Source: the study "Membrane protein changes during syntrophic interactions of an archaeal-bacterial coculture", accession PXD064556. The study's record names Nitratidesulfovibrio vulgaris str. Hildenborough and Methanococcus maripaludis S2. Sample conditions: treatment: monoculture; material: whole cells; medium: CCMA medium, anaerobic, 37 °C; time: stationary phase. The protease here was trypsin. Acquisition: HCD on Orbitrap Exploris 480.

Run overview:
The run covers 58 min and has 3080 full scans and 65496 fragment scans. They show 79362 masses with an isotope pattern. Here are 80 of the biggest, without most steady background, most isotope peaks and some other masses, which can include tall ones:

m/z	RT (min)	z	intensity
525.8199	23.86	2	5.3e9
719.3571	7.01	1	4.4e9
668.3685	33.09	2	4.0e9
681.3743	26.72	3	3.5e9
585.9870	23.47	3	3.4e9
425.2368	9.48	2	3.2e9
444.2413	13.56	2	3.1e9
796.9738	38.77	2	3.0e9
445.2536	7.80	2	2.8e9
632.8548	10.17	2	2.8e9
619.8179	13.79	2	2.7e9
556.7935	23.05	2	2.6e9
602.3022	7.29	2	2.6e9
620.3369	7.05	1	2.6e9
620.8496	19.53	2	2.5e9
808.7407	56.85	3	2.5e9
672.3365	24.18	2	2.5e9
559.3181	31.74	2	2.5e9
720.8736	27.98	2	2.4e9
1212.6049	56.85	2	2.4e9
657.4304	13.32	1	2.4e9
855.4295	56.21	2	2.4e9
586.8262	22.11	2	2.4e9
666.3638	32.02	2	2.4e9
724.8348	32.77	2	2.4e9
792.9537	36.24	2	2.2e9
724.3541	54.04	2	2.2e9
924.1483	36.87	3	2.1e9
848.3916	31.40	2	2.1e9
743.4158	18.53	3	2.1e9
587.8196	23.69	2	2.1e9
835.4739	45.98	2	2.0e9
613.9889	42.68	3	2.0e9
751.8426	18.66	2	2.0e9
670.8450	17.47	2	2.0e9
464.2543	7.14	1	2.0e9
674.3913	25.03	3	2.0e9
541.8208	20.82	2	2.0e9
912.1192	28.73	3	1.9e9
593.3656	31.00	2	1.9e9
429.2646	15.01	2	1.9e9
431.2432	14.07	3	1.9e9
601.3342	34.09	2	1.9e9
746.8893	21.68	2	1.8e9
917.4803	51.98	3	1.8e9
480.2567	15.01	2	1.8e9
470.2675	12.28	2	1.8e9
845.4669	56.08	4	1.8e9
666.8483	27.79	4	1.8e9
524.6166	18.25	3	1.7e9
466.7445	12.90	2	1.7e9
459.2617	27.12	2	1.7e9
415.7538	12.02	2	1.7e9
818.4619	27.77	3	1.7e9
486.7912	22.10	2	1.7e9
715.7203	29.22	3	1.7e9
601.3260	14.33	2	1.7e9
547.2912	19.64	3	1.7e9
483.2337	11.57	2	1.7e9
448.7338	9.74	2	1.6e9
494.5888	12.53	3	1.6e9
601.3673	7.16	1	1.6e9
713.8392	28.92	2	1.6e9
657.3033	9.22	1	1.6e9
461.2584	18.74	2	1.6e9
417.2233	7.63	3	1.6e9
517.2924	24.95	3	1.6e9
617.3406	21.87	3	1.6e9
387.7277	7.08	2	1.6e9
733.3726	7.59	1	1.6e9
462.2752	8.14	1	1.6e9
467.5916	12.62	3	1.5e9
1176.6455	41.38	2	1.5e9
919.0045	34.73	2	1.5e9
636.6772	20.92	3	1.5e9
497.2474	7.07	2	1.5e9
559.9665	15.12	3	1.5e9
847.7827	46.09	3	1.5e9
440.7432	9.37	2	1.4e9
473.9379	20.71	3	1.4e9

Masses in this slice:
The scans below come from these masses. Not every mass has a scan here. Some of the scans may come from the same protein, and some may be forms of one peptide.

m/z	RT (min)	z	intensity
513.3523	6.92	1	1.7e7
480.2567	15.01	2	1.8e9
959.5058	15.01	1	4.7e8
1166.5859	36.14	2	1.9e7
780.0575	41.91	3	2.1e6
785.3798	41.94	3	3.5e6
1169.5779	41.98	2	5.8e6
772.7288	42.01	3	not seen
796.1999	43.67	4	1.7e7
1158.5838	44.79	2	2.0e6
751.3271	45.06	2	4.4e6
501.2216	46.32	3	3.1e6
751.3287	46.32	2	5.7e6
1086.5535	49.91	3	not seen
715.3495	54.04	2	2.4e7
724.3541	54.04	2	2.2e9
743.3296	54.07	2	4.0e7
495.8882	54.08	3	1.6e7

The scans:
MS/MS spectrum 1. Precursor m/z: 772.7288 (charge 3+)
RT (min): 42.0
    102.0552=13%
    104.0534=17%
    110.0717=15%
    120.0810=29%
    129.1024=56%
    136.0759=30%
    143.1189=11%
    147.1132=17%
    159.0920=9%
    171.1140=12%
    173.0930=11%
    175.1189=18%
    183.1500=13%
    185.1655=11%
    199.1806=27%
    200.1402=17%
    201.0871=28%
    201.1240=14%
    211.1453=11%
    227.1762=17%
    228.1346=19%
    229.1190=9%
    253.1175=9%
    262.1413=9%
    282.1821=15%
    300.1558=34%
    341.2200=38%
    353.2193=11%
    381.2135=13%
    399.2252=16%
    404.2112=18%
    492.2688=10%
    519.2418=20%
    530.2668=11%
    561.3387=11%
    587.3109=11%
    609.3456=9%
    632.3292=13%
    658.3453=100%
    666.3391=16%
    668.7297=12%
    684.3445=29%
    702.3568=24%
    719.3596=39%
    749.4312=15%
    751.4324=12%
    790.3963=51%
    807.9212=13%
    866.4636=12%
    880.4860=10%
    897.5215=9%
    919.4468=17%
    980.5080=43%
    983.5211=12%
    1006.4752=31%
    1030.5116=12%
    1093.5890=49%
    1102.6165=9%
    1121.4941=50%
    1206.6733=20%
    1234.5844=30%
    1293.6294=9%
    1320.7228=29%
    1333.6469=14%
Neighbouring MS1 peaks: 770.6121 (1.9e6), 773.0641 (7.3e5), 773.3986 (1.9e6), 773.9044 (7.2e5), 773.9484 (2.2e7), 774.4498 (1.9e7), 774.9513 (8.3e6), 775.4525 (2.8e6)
Peaks accounted for: y1 +K at 147.11; y2 +D at 262.14; y4 +AA at 404.21; y5 +D at 519.24; y6 +L at 632.33; y7 +S at 719.36; y8 +A at 790.40; y9 +E at 919.45; y10 +S at 1006.48; y11 +D at 1121.49; y12 +L at 1234.58; y13 +V at 1333.65; y16++ +PIA at 807.92; b2 +EA at 201.09; b3 +V at 300.16; b4 +V at 399.23; b5 +M at 530.27; b7 +TA at 702.36; b10 +PIA at 983.52; y1-H2O at 129.10; b4-H2O at 381.21; b7-H2O at 684.34; a1 at 102.06; a2 at 173.09; int AV-CO at 143.12; int AV at 171.11; int PI-CO at 183.15; int SL at 201.12; int PI at 211.15; int LD at 229.12; int API at 282.18; int APIA at 353.22; M immonium at 104.05
Candidate: EAVVMTAPIAVLDSEASLDAADK (prob. 0.99)

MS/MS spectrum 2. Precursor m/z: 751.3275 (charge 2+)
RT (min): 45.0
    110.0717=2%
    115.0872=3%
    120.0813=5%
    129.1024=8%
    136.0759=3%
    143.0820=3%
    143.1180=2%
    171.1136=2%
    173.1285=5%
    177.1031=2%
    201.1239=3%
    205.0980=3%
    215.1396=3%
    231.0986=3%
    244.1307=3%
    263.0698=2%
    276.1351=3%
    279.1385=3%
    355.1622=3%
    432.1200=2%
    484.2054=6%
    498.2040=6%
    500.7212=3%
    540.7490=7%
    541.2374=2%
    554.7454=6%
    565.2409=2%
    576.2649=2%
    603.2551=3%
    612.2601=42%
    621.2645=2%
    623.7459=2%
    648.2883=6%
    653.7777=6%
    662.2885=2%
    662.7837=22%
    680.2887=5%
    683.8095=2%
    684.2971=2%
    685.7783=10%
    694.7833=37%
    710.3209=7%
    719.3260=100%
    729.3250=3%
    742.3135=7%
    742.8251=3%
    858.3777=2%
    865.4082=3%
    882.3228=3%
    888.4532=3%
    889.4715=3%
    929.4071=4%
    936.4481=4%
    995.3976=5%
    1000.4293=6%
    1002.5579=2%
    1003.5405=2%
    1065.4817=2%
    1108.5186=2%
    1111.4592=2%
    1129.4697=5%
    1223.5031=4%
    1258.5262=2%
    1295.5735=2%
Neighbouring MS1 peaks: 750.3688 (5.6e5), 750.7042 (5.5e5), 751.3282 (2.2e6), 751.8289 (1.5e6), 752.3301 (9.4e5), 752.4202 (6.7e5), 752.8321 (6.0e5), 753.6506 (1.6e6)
Peaks accounted for: y2 +M[Oxidation]L at 279.14; y8 at 929.41; y9 +A at 1000.43; y10 +E at 1129.47; y11 +E at 1258.53; b2 +AA at 143.08; b3 +T at 244.13; b9 at 882.32; b10 +L at 995.40; b12 +ID at 1223.50; y2-CH4SO at 215.14; y10-CH4SO at 1065.48; y10-H2O at 1111.46; y12-CH4SO at 1295.57; b4-H2O at 355.16; b5-H2O at 484.21; a2 at 115.09; precursor-CH4SO++ at 719.33; precursor-H2O++ at 742.31; precursor-NH3++ at 742.83
Candidate: AATEEAAEALIDM[Oxidation]L with a calcium ion in place of two protons (+37.947 Da) (unlocalised) (prob. 0.40)

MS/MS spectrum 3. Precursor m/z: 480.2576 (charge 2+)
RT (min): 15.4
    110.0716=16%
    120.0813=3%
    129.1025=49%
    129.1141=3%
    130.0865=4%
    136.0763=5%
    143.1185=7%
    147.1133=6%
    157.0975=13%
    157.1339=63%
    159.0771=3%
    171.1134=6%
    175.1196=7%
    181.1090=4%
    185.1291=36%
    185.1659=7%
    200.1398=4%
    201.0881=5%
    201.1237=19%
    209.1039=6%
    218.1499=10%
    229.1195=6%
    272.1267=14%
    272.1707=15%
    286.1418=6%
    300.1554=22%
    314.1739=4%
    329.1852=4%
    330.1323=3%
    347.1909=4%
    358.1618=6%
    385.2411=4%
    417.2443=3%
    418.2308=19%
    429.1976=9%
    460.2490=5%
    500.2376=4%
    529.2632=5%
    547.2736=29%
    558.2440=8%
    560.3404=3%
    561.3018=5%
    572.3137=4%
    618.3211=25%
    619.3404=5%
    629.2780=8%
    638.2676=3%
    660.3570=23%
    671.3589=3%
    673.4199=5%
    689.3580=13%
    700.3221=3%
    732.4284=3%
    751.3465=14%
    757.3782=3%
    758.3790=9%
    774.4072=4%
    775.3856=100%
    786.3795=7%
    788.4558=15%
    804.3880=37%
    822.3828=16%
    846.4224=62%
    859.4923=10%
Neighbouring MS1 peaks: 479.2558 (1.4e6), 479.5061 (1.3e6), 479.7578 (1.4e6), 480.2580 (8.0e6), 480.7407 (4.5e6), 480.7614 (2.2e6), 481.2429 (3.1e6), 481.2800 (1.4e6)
Peaks accounted for: y1 +K at 147.11; y2 +A at 218.15; y3 +E at 347.19; y4 +A at 418.23; y5 +E at 547.27; y6 +I at 660.36; y7 +D at 775.39; y8 +A at 846.42; b2 +LA at 185.13; b3 +D at 300.16; y1-H2O at 129.10; y1-NH3 at 130.09; y2-H2O at 200.14; y2-NH3 at 201.12; y3-H2O at 329.19; y5-H2O at 529.26; y7-H2O at 757.38; a2 at 157.13; int EA at 201.09; int DI at 229.12; int AEA at 272.13; int IEA at 314.17; int EAE at 330.13; int DIE at 358.16; int ADIE at 429.20
Candidate: LADIEAEAK (prob. 0.99)

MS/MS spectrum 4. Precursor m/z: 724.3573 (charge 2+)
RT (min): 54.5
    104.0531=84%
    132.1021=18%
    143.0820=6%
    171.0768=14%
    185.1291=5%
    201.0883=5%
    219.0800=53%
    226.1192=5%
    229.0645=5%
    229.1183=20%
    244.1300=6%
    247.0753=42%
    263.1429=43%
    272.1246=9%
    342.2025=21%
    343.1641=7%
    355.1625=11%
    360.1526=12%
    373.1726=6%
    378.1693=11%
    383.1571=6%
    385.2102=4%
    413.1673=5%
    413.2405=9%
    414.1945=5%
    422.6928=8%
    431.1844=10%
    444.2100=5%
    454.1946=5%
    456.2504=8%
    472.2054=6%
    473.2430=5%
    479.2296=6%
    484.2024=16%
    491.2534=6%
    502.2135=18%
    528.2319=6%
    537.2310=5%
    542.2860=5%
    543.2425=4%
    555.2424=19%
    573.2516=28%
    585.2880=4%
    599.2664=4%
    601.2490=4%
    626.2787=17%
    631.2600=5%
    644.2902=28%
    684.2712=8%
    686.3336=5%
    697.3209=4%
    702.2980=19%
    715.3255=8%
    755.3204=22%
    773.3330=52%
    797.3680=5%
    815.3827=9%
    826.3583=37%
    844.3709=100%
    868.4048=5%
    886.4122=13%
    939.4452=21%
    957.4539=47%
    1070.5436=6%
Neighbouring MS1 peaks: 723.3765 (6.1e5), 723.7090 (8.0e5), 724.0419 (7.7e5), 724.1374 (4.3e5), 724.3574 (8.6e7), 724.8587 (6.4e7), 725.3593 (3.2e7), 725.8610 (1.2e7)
Peaks accounted for: y1 +L at 132.10; y2 +M at 263.14; y3 +D at 378.17; y4 +I at 491.25; b2 +AA at 143.08; b3 +T at 244.13; b4 +E at 373.17; b5 +E at 502.21; b6 +A at 573.25; b7 +A at 644.29; b8 +E at 773.33; b9 +A at 844.37; b10 +L at 957.45; b11 +I at 1070.54; y4-H2O at 473.24; b3-H2O at 226.12; b4-H2O at 355.16; b5-H2O at 484.20; b6-H2O at 555.24; b7-H2O at 626.28; b8-H2O at 755.32; b9-H2O at 826.36; b10-H2O at 939.45; int AL at 185.13; int EA at 201.09; int DM-CO at 219.08; int ID at 229.12; int DM at 247.08; int EAA at 272.12; int LID at 342.20; int AAEA at 343.16; int AEAL at 385.21; int ALID at 413.24; M immonium at 104.05
Candidate: AATEEAAEALIDML (prob. 0.99)

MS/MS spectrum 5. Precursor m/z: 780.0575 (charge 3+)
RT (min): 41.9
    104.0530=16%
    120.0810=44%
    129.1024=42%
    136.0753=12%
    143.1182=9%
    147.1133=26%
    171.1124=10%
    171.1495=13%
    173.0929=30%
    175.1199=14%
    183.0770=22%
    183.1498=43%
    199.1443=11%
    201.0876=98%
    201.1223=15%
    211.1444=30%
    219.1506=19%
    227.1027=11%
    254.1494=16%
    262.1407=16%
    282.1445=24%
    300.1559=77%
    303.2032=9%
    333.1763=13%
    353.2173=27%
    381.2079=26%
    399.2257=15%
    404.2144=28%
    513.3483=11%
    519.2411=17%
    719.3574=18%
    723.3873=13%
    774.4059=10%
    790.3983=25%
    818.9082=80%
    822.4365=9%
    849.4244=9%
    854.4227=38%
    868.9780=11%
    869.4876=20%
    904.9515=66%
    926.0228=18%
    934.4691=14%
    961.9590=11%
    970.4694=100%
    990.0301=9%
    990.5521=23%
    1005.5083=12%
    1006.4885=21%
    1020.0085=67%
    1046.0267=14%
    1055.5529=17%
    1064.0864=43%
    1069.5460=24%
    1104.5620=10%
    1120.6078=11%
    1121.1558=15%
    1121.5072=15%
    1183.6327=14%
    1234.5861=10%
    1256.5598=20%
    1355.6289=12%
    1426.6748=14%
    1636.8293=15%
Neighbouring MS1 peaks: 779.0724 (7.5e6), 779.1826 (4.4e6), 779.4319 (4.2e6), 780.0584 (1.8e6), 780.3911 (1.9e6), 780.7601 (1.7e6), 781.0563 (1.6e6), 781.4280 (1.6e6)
Peaks accounted for: -
Candidate: no confident match

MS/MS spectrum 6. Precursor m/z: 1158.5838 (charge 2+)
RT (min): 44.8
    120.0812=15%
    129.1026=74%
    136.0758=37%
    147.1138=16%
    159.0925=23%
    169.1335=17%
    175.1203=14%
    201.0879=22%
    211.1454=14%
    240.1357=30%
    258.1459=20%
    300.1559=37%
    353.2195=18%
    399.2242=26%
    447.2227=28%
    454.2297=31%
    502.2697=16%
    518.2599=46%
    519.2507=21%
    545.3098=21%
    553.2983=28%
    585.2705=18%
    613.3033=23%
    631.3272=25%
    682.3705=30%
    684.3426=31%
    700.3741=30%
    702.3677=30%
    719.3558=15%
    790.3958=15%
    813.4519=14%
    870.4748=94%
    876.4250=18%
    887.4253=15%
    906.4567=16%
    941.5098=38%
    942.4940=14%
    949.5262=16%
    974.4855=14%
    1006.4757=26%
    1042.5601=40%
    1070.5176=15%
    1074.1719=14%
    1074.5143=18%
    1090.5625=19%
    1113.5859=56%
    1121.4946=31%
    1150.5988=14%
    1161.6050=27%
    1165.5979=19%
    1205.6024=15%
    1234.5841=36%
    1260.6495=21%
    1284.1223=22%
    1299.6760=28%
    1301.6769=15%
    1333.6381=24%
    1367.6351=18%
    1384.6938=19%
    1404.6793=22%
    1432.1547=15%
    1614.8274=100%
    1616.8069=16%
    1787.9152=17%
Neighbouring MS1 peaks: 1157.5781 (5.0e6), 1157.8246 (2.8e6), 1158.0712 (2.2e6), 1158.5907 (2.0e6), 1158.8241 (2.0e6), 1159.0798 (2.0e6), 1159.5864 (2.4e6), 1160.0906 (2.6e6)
Same neutral mass as scan 1, in a different charge state, but 3 min later. Recurring here: scan 1's y1, y5, y7, y8, y10, y11, y12 and y13.
Peaks accounted for: y1 +K at 147.11; y5 at 519.25; y7 +SL at 719.36; y8 +A at 790.40; y10 +SE at 1006.48; y11 +D at 1121.49; y12 +L at 1234.58; y13 +V at 1333.64; y14 +A at 1404.68; y16 +PI at 1614.83; b2 +EA at 201.09; b3 +V at 300.16; b4 +V at 399.22; y1-H2O at 129.10; b6-H2O at 613.30; b7-H2O at 684.34; int APIA at 353.22
Candidate: EAVVMTAPIAVLDSEASLDAADK (prob. 0.99)

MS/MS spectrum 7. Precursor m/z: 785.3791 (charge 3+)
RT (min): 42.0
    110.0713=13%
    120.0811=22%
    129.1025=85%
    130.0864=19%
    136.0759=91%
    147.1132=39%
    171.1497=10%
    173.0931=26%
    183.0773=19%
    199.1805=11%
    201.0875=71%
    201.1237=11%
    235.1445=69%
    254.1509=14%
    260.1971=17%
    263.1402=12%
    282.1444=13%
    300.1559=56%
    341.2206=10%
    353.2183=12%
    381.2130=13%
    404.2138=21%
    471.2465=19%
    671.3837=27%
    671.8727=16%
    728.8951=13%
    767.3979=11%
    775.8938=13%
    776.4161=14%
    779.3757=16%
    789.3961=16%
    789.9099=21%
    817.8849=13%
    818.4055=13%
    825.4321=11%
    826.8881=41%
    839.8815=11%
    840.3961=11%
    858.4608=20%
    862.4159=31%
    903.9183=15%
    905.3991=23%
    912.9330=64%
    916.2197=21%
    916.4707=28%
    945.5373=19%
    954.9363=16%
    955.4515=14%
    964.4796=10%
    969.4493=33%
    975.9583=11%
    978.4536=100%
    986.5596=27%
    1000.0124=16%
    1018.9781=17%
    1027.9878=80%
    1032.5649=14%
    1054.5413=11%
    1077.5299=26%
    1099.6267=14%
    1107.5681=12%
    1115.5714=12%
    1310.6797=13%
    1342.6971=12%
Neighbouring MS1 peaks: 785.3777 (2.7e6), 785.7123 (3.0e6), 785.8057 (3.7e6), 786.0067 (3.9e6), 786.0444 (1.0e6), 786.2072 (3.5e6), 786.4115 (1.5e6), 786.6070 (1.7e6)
Peaks accounted for: y1 +K at 147.11; y4 +AAD at 404.21; y16++ at 826.89; y17++ +A at 862.42; y18++ +T at 912.93; y19++ +M at 978.45; y20++ +V at 1027.99; y21++ +V at 1077.53; b2 +EA at 201.09; b3 +V at 300.16; y1-H2O at 129.10; y1-NH3 at 130.09; y16-H2O++ at 817.88; y19-H2O++ at 969.45; y20-H2O++ at 1018.98; b2-H2O at 183.08; b3-H2O at 282.14; b4-H2O at 381.21; a2 at 173.09; precursor-H2O+++ at 779.38; int SL at 201.12; int APIA at 353.22
Candidate: EAVVMTAPIAVLDSEASLDAADK with a calcium ion in place of two protons (+37.947 Da); the site is not settled (prob. 0.40)

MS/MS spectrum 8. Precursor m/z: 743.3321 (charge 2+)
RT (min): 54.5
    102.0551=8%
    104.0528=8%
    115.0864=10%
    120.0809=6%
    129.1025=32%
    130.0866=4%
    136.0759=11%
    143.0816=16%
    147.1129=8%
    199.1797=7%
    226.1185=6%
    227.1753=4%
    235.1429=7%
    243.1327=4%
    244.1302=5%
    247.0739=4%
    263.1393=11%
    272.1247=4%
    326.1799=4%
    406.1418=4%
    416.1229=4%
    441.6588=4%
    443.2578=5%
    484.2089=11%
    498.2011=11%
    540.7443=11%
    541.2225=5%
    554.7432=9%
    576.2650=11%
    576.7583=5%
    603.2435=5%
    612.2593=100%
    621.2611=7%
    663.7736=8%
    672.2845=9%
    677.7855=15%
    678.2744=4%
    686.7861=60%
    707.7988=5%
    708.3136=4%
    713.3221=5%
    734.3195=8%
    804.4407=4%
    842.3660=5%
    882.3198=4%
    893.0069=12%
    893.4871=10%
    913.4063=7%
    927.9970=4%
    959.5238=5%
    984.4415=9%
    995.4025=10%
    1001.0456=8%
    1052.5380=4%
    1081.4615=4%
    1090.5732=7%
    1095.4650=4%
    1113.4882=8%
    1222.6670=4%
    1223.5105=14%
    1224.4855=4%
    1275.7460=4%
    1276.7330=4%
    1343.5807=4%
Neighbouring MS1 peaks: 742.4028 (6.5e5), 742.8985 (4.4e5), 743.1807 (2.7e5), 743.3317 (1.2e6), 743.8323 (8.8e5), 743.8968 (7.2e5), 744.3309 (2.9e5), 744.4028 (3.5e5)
Relative to scan 4, the neutral mass is about 37.95 Da heavier. The peaks in common include scan 4's b2, b3 and y2. Shifted by that mass: scan 4's y3 to 416.12.
Peaks accounted for: y2 +ML at 263.14; y3 +D[Cation:K] at 416.12; y6 +ALI at 713.32; y7 +E at 842.37; y8 +A at 913.41; y9 +A at 984.44; y10 +E at 1113.49; y12 +TE at 1343.58; b2 +AA at 143.08; b3 +T at 244.13; b12 at 1223.51; y10-H2O at 1095.47; b3-H2O at 226.12; b5-H2O at 484.21; b11-H2O at 1052.54; a2 at 115.09; precursor-H2O++ at 734.32; int EAA at 272.12; E immonium at 102.06; M immonium at 104.05
Candidate: AATEEAAEALIDML + a potassium ion in place of a proton (+37.956 Da) (site open) (prob. 0.90)

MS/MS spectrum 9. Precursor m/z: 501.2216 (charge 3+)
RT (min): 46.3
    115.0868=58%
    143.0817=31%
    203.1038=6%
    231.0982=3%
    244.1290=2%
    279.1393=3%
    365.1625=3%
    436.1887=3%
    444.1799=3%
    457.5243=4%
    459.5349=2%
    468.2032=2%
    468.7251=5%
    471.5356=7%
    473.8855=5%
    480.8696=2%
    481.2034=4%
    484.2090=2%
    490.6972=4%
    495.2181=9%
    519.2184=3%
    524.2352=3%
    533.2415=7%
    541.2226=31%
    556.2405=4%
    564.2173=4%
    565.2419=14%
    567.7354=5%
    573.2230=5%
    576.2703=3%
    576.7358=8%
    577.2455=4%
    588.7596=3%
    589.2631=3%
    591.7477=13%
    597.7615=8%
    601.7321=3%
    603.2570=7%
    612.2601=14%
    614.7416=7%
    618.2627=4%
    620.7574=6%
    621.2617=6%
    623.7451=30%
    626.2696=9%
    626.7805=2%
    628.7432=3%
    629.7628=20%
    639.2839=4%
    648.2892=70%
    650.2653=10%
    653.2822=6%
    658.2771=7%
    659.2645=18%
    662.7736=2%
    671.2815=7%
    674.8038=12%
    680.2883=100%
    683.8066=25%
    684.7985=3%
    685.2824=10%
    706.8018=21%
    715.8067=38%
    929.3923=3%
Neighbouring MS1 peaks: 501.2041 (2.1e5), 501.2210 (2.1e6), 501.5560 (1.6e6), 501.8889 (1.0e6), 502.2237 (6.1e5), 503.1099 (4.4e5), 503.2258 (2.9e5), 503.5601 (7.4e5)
Peaks accounted for: -
Candidate: unknown

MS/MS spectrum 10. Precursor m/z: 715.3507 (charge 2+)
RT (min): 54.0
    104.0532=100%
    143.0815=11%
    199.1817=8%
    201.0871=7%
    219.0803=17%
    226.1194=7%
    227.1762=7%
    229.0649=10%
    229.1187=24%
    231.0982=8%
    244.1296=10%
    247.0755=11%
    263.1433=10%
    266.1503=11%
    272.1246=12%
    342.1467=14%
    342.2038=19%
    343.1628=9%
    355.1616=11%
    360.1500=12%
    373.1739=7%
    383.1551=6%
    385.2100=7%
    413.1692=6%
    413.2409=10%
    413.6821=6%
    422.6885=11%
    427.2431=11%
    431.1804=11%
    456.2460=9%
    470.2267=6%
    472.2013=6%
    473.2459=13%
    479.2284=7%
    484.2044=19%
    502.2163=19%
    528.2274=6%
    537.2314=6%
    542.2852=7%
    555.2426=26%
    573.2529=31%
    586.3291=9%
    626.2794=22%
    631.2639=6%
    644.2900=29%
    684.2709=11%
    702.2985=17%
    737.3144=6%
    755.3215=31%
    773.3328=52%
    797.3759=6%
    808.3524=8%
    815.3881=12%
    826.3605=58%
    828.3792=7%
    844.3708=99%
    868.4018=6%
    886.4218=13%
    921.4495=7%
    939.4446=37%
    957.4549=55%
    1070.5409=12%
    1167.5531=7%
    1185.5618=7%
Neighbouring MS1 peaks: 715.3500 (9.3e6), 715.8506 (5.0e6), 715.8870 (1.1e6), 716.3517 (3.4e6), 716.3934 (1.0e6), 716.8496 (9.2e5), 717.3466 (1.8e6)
Compared with scan 4, this peptide measures about 18.01 Da lighter. Recurring here: that scan's b5, b6, b7, b8, b9, b10, b11 and y2. Shifted by that mass: that scan's y4 to 473.25.
Peaks accounted for: y2 +ML at 263.14; y4 +ID[Dehydrated] at 473.25; y5 +L at 586.33; b2 +AA at 143.08; b3 +T at 244.13; b4 +E at 373.17; b5 +E at 502.22; b6 +A at 573.25; b7 +A at 644.29; b8 +E at 773.33; b9 +A at 844.37; b10 +L at 957.45; b11 +I at 1070.54; b12 +D[Dehydrated] at 1167.55; y3-H2O at 342.15; b3-H2O at 226.12; b4-H2O at 355.16; b5-H2O at 484.20; b6-H2O at 555.24; b7-H2O at 626.28; b8-H2O at 755.32; b9-H2O at 826.36; b10-H2O at 939.44; int LI-CO at 199.18; int EA at 201.09; int LI at 227.18; int D[Dehydrated]M at 229.06; int TE at 231.10; int EAA at 272.12; int AAEA at 343.16; int AEAL at 385.21; int ATEE at 431.18; M immonium at 104.05
Candidate: AATEEAAEALID[Dehydrated]ML (prob. 0.90)

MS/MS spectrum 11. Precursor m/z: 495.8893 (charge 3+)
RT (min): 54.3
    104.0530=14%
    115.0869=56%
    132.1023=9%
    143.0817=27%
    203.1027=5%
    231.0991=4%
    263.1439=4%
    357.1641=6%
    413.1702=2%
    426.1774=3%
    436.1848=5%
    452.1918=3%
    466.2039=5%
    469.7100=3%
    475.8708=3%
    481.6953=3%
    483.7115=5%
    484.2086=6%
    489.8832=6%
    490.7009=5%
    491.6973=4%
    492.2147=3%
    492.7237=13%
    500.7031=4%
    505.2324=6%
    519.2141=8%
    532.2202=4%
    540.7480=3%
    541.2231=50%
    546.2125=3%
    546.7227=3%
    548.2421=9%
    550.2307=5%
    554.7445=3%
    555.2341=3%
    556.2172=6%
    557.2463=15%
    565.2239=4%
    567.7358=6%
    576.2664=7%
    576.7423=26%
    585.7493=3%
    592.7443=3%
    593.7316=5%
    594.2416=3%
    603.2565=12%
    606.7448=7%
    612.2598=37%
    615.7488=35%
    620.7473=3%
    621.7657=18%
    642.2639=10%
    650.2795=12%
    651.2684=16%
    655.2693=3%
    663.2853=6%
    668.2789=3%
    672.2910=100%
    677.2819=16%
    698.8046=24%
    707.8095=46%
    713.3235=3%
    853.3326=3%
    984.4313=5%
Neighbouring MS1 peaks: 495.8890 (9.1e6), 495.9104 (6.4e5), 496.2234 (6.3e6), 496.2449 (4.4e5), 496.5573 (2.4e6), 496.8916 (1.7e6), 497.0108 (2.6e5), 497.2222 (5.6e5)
Peaks accounted for: y1 +L at 132.10; y2 +M at 263.14; y9 at 984.43; b2 +AA at 143.08; b5-H2O at 484.21; b6-H2O at 555.23; a2 at 115.09; precursor-H2O+++ at 489.88; M immonium at 104.05
Candidate: AATEEAAEALIDML plus a calcium ion in place of two protons (+37.947 Da), site not determined (prob. 0.30)

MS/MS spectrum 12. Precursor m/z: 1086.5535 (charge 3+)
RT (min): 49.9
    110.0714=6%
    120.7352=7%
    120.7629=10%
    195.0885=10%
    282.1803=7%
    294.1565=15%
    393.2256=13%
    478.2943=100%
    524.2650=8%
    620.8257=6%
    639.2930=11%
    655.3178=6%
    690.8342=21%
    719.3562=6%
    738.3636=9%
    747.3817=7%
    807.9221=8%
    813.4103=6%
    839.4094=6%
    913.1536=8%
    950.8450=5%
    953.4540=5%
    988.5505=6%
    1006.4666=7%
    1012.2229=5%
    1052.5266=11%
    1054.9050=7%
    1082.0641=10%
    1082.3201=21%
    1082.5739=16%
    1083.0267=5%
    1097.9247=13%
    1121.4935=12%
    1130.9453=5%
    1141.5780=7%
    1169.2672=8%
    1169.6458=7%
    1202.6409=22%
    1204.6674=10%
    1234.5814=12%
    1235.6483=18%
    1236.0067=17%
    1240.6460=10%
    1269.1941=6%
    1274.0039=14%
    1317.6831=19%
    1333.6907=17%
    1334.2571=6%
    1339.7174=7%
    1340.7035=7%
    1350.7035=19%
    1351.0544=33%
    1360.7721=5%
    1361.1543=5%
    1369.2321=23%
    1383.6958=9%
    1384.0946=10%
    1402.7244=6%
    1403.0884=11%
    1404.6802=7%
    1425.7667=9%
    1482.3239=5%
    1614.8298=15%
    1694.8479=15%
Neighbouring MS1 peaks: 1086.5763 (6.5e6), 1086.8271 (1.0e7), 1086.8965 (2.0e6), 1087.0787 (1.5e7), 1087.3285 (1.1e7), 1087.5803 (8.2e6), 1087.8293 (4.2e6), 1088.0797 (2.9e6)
Peaks accounted for: y7 at 719.36; y10 +SEA at 1006.47; y11 +D at 1121.49; y12 +L at 1234.58; y14 +AV at 1404.68; y16 +PI at 1614.83; y16++ at 807.92; b8 at 813.41; b11 +KEA at 1141.58; b12 +V at 1240.65; b12++ at 620.83; b13 +V at 1339.72; b5-H2O at 524.27; b10-H2O at 1052.53
Candidate: LADIEAEAKEAVVMTAPIAVLDSEASLDAADK picked at isotope +1 (prob. 0.80); or LAEIDAEAKEAVVMTAPIAVLDSEASLDAADK picked at isotope +1 (prob. 0.10)
The evidence is split between these peptides.

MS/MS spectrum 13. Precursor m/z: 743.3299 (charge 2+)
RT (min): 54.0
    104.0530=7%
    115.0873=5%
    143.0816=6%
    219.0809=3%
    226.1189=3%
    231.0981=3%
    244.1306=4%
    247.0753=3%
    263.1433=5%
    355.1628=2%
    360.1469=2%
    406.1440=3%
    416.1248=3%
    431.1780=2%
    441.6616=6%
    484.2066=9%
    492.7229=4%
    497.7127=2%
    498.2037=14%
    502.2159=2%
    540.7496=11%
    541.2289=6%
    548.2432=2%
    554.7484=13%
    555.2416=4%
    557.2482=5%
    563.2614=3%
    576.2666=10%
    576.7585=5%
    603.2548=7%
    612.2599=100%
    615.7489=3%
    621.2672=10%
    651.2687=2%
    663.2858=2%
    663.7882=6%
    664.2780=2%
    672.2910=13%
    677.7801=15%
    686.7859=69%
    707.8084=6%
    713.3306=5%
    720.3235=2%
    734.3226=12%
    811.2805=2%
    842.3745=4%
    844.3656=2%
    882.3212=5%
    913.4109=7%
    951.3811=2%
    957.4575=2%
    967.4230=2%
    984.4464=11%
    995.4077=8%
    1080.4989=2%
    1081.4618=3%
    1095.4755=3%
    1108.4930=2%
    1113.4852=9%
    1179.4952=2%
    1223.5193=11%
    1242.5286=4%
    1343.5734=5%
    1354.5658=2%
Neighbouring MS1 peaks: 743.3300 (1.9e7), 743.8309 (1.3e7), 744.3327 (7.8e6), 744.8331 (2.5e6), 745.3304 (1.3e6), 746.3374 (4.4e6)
Relative to scan 4, the neutral mass is about 37.95 Da heavier. The peaks in common include scan 4's b2, b3, b5, b9, b10 and y2. Shifted by that mass: that scan's y3 to 416.12.
Peaks accounted for: y2 +ML at 263.14; y3 +D[Cation:Ca] at 416.12; y6 +ALI at 713.33; y7 +E at 842.37; y8 +A at 913.41; y9 +A at 984.45; y10 +E at 1113.49; y11 +E at 1242.53; y12 +T at 1343.57; b2 +AA at 143.08; b3 +T at 244.13; b5 +EE at 502.22; b9 at 844.37; b10 +L at 957.46; b12 +ID[Cation:Ca] at 1223.52; b13 +M at 1354.57; y10-H2O at 1095.48; b3-H2O at 226.12; b4-H2O at 355.16; b5-H2O at 484.21; b6-H2O at 555.24; a2 at 115.09; precursor-H2O++ at 734.32; int ATEE at 431.18; M immonium at 104.05
Candidate: AATEEAAEALIDML plus a calcium ion in place of two protons (+37.947 Da), site not determined (prob. 0.90)

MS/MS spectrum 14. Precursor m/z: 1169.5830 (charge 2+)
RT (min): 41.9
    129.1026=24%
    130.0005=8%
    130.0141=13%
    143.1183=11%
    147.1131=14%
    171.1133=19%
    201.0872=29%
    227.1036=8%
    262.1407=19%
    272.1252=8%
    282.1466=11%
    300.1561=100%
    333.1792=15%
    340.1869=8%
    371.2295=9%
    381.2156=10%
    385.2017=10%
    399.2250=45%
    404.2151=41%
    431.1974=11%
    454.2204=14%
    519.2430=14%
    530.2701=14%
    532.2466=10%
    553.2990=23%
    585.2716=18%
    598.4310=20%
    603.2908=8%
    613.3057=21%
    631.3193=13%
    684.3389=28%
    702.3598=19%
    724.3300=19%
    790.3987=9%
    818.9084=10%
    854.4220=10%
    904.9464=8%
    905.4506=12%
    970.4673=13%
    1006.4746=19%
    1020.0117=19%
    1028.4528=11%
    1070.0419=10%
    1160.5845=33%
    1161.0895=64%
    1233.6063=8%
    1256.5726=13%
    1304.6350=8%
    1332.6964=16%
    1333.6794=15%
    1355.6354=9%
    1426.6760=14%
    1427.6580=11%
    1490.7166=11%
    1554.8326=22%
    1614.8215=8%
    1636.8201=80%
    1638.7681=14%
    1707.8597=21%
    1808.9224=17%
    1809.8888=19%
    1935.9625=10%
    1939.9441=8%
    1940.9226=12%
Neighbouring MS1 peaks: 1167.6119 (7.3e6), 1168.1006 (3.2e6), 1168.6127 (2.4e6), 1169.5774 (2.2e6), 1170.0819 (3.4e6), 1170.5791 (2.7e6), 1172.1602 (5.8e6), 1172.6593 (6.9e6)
Compared with scan 1, the neutral mass is about 21.99 Da heavier. The peaks in common include scan 1's b5, b7, y1, y2, y4, y5, y8 and y10. Shifted by that mass, divided by the ion's charge: that scan's y12 to 1256.57, y13 to 1355.64, y16++ to 818.91.
Peaks accounted for: y1 +K at 147.11; y2 +D at 262.14; y3 +A at 333.18; y4 +A at 404.22; y5 +D at 519.24; y8 +ASL at 790.40; y10 +SE at 1006.47; y12 +LD[Cation:Na] at 1256.57; y13 +V at 1355.64; y14 +A at 1426.68; y16 +PI at 1636.82; y16++ at 818.91; y17 +A at 1707.86; y17++ at 854.42; y18 +T at 1808.92; y18++ at 904.95; y19 +M at 1939.94; y19++ at 970.47; y20++ +V at 1020.01; b2 +EA at 201.09; b3 +V at 300.16; b4 +V at 399.23; b5 +M at 530.27; b6 +T at 631.32; b7 +A at 702.36; b13 at 1332.70; y1-H2O at 129.10; b3-H2O at 282.15; b4-H2O at 381.22; b6-H2O at 613.31; b7-H2O at 684.34; a4 at 371.23; precursor-H2O++ at 1160.58; precursor-NH3++ at 1161.09; int AV-CO at 143.12; int AV at 171.11; y18++ isotope at 905.45
Candidate: EAVVMTAPIAVLDSEASLDAADK and a sodium ion in place of a proton (+21.982 Da), position not fixed by the fragments (prob. 0.90)

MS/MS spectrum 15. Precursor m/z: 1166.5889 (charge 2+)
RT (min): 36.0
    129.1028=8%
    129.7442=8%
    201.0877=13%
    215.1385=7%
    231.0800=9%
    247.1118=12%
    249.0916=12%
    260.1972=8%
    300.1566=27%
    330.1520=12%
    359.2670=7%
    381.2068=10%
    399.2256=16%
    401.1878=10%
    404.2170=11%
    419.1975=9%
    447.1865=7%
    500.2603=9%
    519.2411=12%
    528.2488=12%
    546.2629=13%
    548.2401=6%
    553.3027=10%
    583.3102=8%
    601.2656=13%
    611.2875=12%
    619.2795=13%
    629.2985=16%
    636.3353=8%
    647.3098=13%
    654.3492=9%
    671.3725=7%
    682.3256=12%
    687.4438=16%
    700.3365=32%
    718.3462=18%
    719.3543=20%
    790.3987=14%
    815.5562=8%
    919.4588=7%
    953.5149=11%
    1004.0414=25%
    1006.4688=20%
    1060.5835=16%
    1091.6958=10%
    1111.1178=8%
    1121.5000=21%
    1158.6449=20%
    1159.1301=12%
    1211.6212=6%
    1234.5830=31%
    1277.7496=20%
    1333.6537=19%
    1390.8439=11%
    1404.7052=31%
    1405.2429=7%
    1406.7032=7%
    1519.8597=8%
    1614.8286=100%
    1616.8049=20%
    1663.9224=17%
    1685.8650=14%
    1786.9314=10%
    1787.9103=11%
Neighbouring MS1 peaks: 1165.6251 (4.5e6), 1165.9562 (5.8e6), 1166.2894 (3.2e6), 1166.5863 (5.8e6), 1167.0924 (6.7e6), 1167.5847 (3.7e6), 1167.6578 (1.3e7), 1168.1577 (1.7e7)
Compared with scan 1, the neutral mass is about 16.00 Da heavier. Shared peaks include scan 1's y4, y5, y7, y8, y10, y11, y12 and y13. Shifted by that mass: that scan's b5 to 546.26, b7 to 718.35.
Peaks accounted for: y4 at 404.22; y5 +D at 519.24; y7 +SL at 719.35; y8 +A at 790.40; y10 +SE at 1006.47; y11 +D at 1121.50; y12 +L at 1234.58; y13 +V at 1333.65; y16 +PIA at 1614.83; y17 +A at 1685.87; b2 +EA at 201.09; b3 +V at 300.16; b4 +V at 399.23; b5 +M[Oxidation] at 546.26; b6 +T at 647.31; b7 +A at 718.35; y1-H2O at 129.10; b5-H2O at 528.25; b6-CH4SO at 583.31; b6-H2O at 629.30; b7-CH4SO at 654.35; b7-H2O at 700.34; int M[Oxidation]T-H2O at 231.08; int VM[Oxidation] at 247.11; int M[Oxidation]T at 249.09; int VM[Oxidation]TA at 419.20
Candidate: EAVVM[Oxidation]TAPIAVLDSEASLDAADK (prob. 0.99)

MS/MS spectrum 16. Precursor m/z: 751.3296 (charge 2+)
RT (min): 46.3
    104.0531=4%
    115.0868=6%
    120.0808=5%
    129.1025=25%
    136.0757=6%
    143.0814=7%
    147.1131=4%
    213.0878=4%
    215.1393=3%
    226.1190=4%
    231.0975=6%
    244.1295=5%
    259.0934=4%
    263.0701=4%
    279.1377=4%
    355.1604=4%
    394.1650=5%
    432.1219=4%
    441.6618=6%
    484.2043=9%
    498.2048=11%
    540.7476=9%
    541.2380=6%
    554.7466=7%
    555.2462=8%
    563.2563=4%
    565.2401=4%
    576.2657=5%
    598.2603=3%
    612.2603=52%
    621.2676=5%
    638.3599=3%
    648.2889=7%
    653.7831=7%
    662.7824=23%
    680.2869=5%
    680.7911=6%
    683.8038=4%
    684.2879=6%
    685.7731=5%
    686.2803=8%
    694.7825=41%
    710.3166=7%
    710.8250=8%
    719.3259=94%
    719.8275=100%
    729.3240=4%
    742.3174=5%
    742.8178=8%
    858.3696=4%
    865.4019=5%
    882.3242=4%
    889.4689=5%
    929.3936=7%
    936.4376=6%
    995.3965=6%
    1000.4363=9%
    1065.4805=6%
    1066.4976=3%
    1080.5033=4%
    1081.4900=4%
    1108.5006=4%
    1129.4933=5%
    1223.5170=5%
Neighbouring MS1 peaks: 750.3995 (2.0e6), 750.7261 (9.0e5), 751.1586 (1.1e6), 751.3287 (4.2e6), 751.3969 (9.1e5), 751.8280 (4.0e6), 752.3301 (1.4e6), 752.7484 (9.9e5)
Compared with scan 8, the neutral mass is about 16.00 Da heavier. Shared peaks include scan 8's b2, b3 and b12. Shifted by that mass: scan 8's y2 to 279.14, y7 to 858.37, y8 to 929.39, y9 to 1000.44, y10 to 1129.49.
Peaks accounted for: y2 +M[Oxidation]L at 279.14; y3 +D at 394.17; y7 at 858.37; y8 +A at 929.39; y9 +A at 1000.44; y10 +E at 1129.49; b2 +AA at 143.08; b3 +T at 244.13; b9 at 882.32; b10 +L at 995.40; b11 +I at 1108.50; b12 +D at 1223.52; y2-CH4SO at 215.14; y8-CH4SO at 865.40; y10-CH4SO at 1065.48; b3-H2O at 226.12; b4-H2O at 355.16; b5-H2O at 484.20; b6-H2O at 555.25; a2 at 115.09; a11 at 1080.50; precursor-CH4SO++ at 719.33; precursor-H2O++ at 742.32; precursor-NH3++ at 742.82; M immonium at 104.05; precursor-CH4SO++ isotope at 719.83
Candidate: AATEEAAEALIDM[Oxidation]L plus a potassium ion in place of a proton (+37.956 Da), site not determined (prob. 0.90)

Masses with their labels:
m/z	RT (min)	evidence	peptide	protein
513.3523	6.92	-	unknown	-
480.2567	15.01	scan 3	LADIEAEAK	slp
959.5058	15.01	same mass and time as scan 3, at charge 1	LADIEAEAK	slp
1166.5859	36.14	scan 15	EAVVM[Oxidation]TAPIAVLDSEASLDAADK	slp
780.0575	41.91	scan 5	unknown	-
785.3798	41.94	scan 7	EAVVMTAPIAVLDSEASLDAADK plus a calcium ion in place of two protons (+37.947 Da), site not determined (only a guess)	slp, if the peptide is right
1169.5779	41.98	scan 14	EAVVMTAPIAVLDSEASLDAADK with a sodium ion in place of a proton (+21.982 Da) (unlocalised)	slp
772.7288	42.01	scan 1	EAVVMTAPIAVLDSEASLDAADK	slp
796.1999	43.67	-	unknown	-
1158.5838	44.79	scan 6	EAVVMTAPIAVLDSEASLDAADK	slp
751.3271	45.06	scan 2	AATEEAAEALIDM[Oxidation]L and a calcium ion in place of two protons (+37.947 Da), position not fixed by the fragments (only a guess)	slp, if the peptide is right
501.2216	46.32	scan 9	unknown	-
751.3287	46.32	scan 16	AATEEAAEALIDM[Oxidation]L plus a potassium ion in place of a proton (+37.956 Da), site not determined	slp
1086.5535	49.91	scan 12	LADIEAEAKEAVVMTAPIAVLDSEASLDAADK picked at isotope +1 (uncertain)	slp, if the peptide is right
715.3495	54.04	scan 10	AATEEAAEALID[Dehydrated]ML	slp
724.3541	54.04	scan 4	AATEEAAEALIDML	slp
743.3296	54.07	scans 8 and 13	AATEEAAEALIDML with a calcium ion in place of two protons (+37.947 Da) (unlocalised)	slp
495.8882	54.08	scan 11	AATEEAAEALIDML and a calcium ion in place of two protons (+37.947 Da), position not fixed by the fragments (only a guess)	slp, if the peptide is right

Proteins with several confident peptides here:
- Scans 1, 3, 4, 6, 8, 10, 13, 14, 15 and 16: 3 peptides of S-layer protein (slp, Q6M088). These scans cover residues 477-508 and 562-575 of its 575 residues. Scans 2, 7, 11 and 12 may belong here too.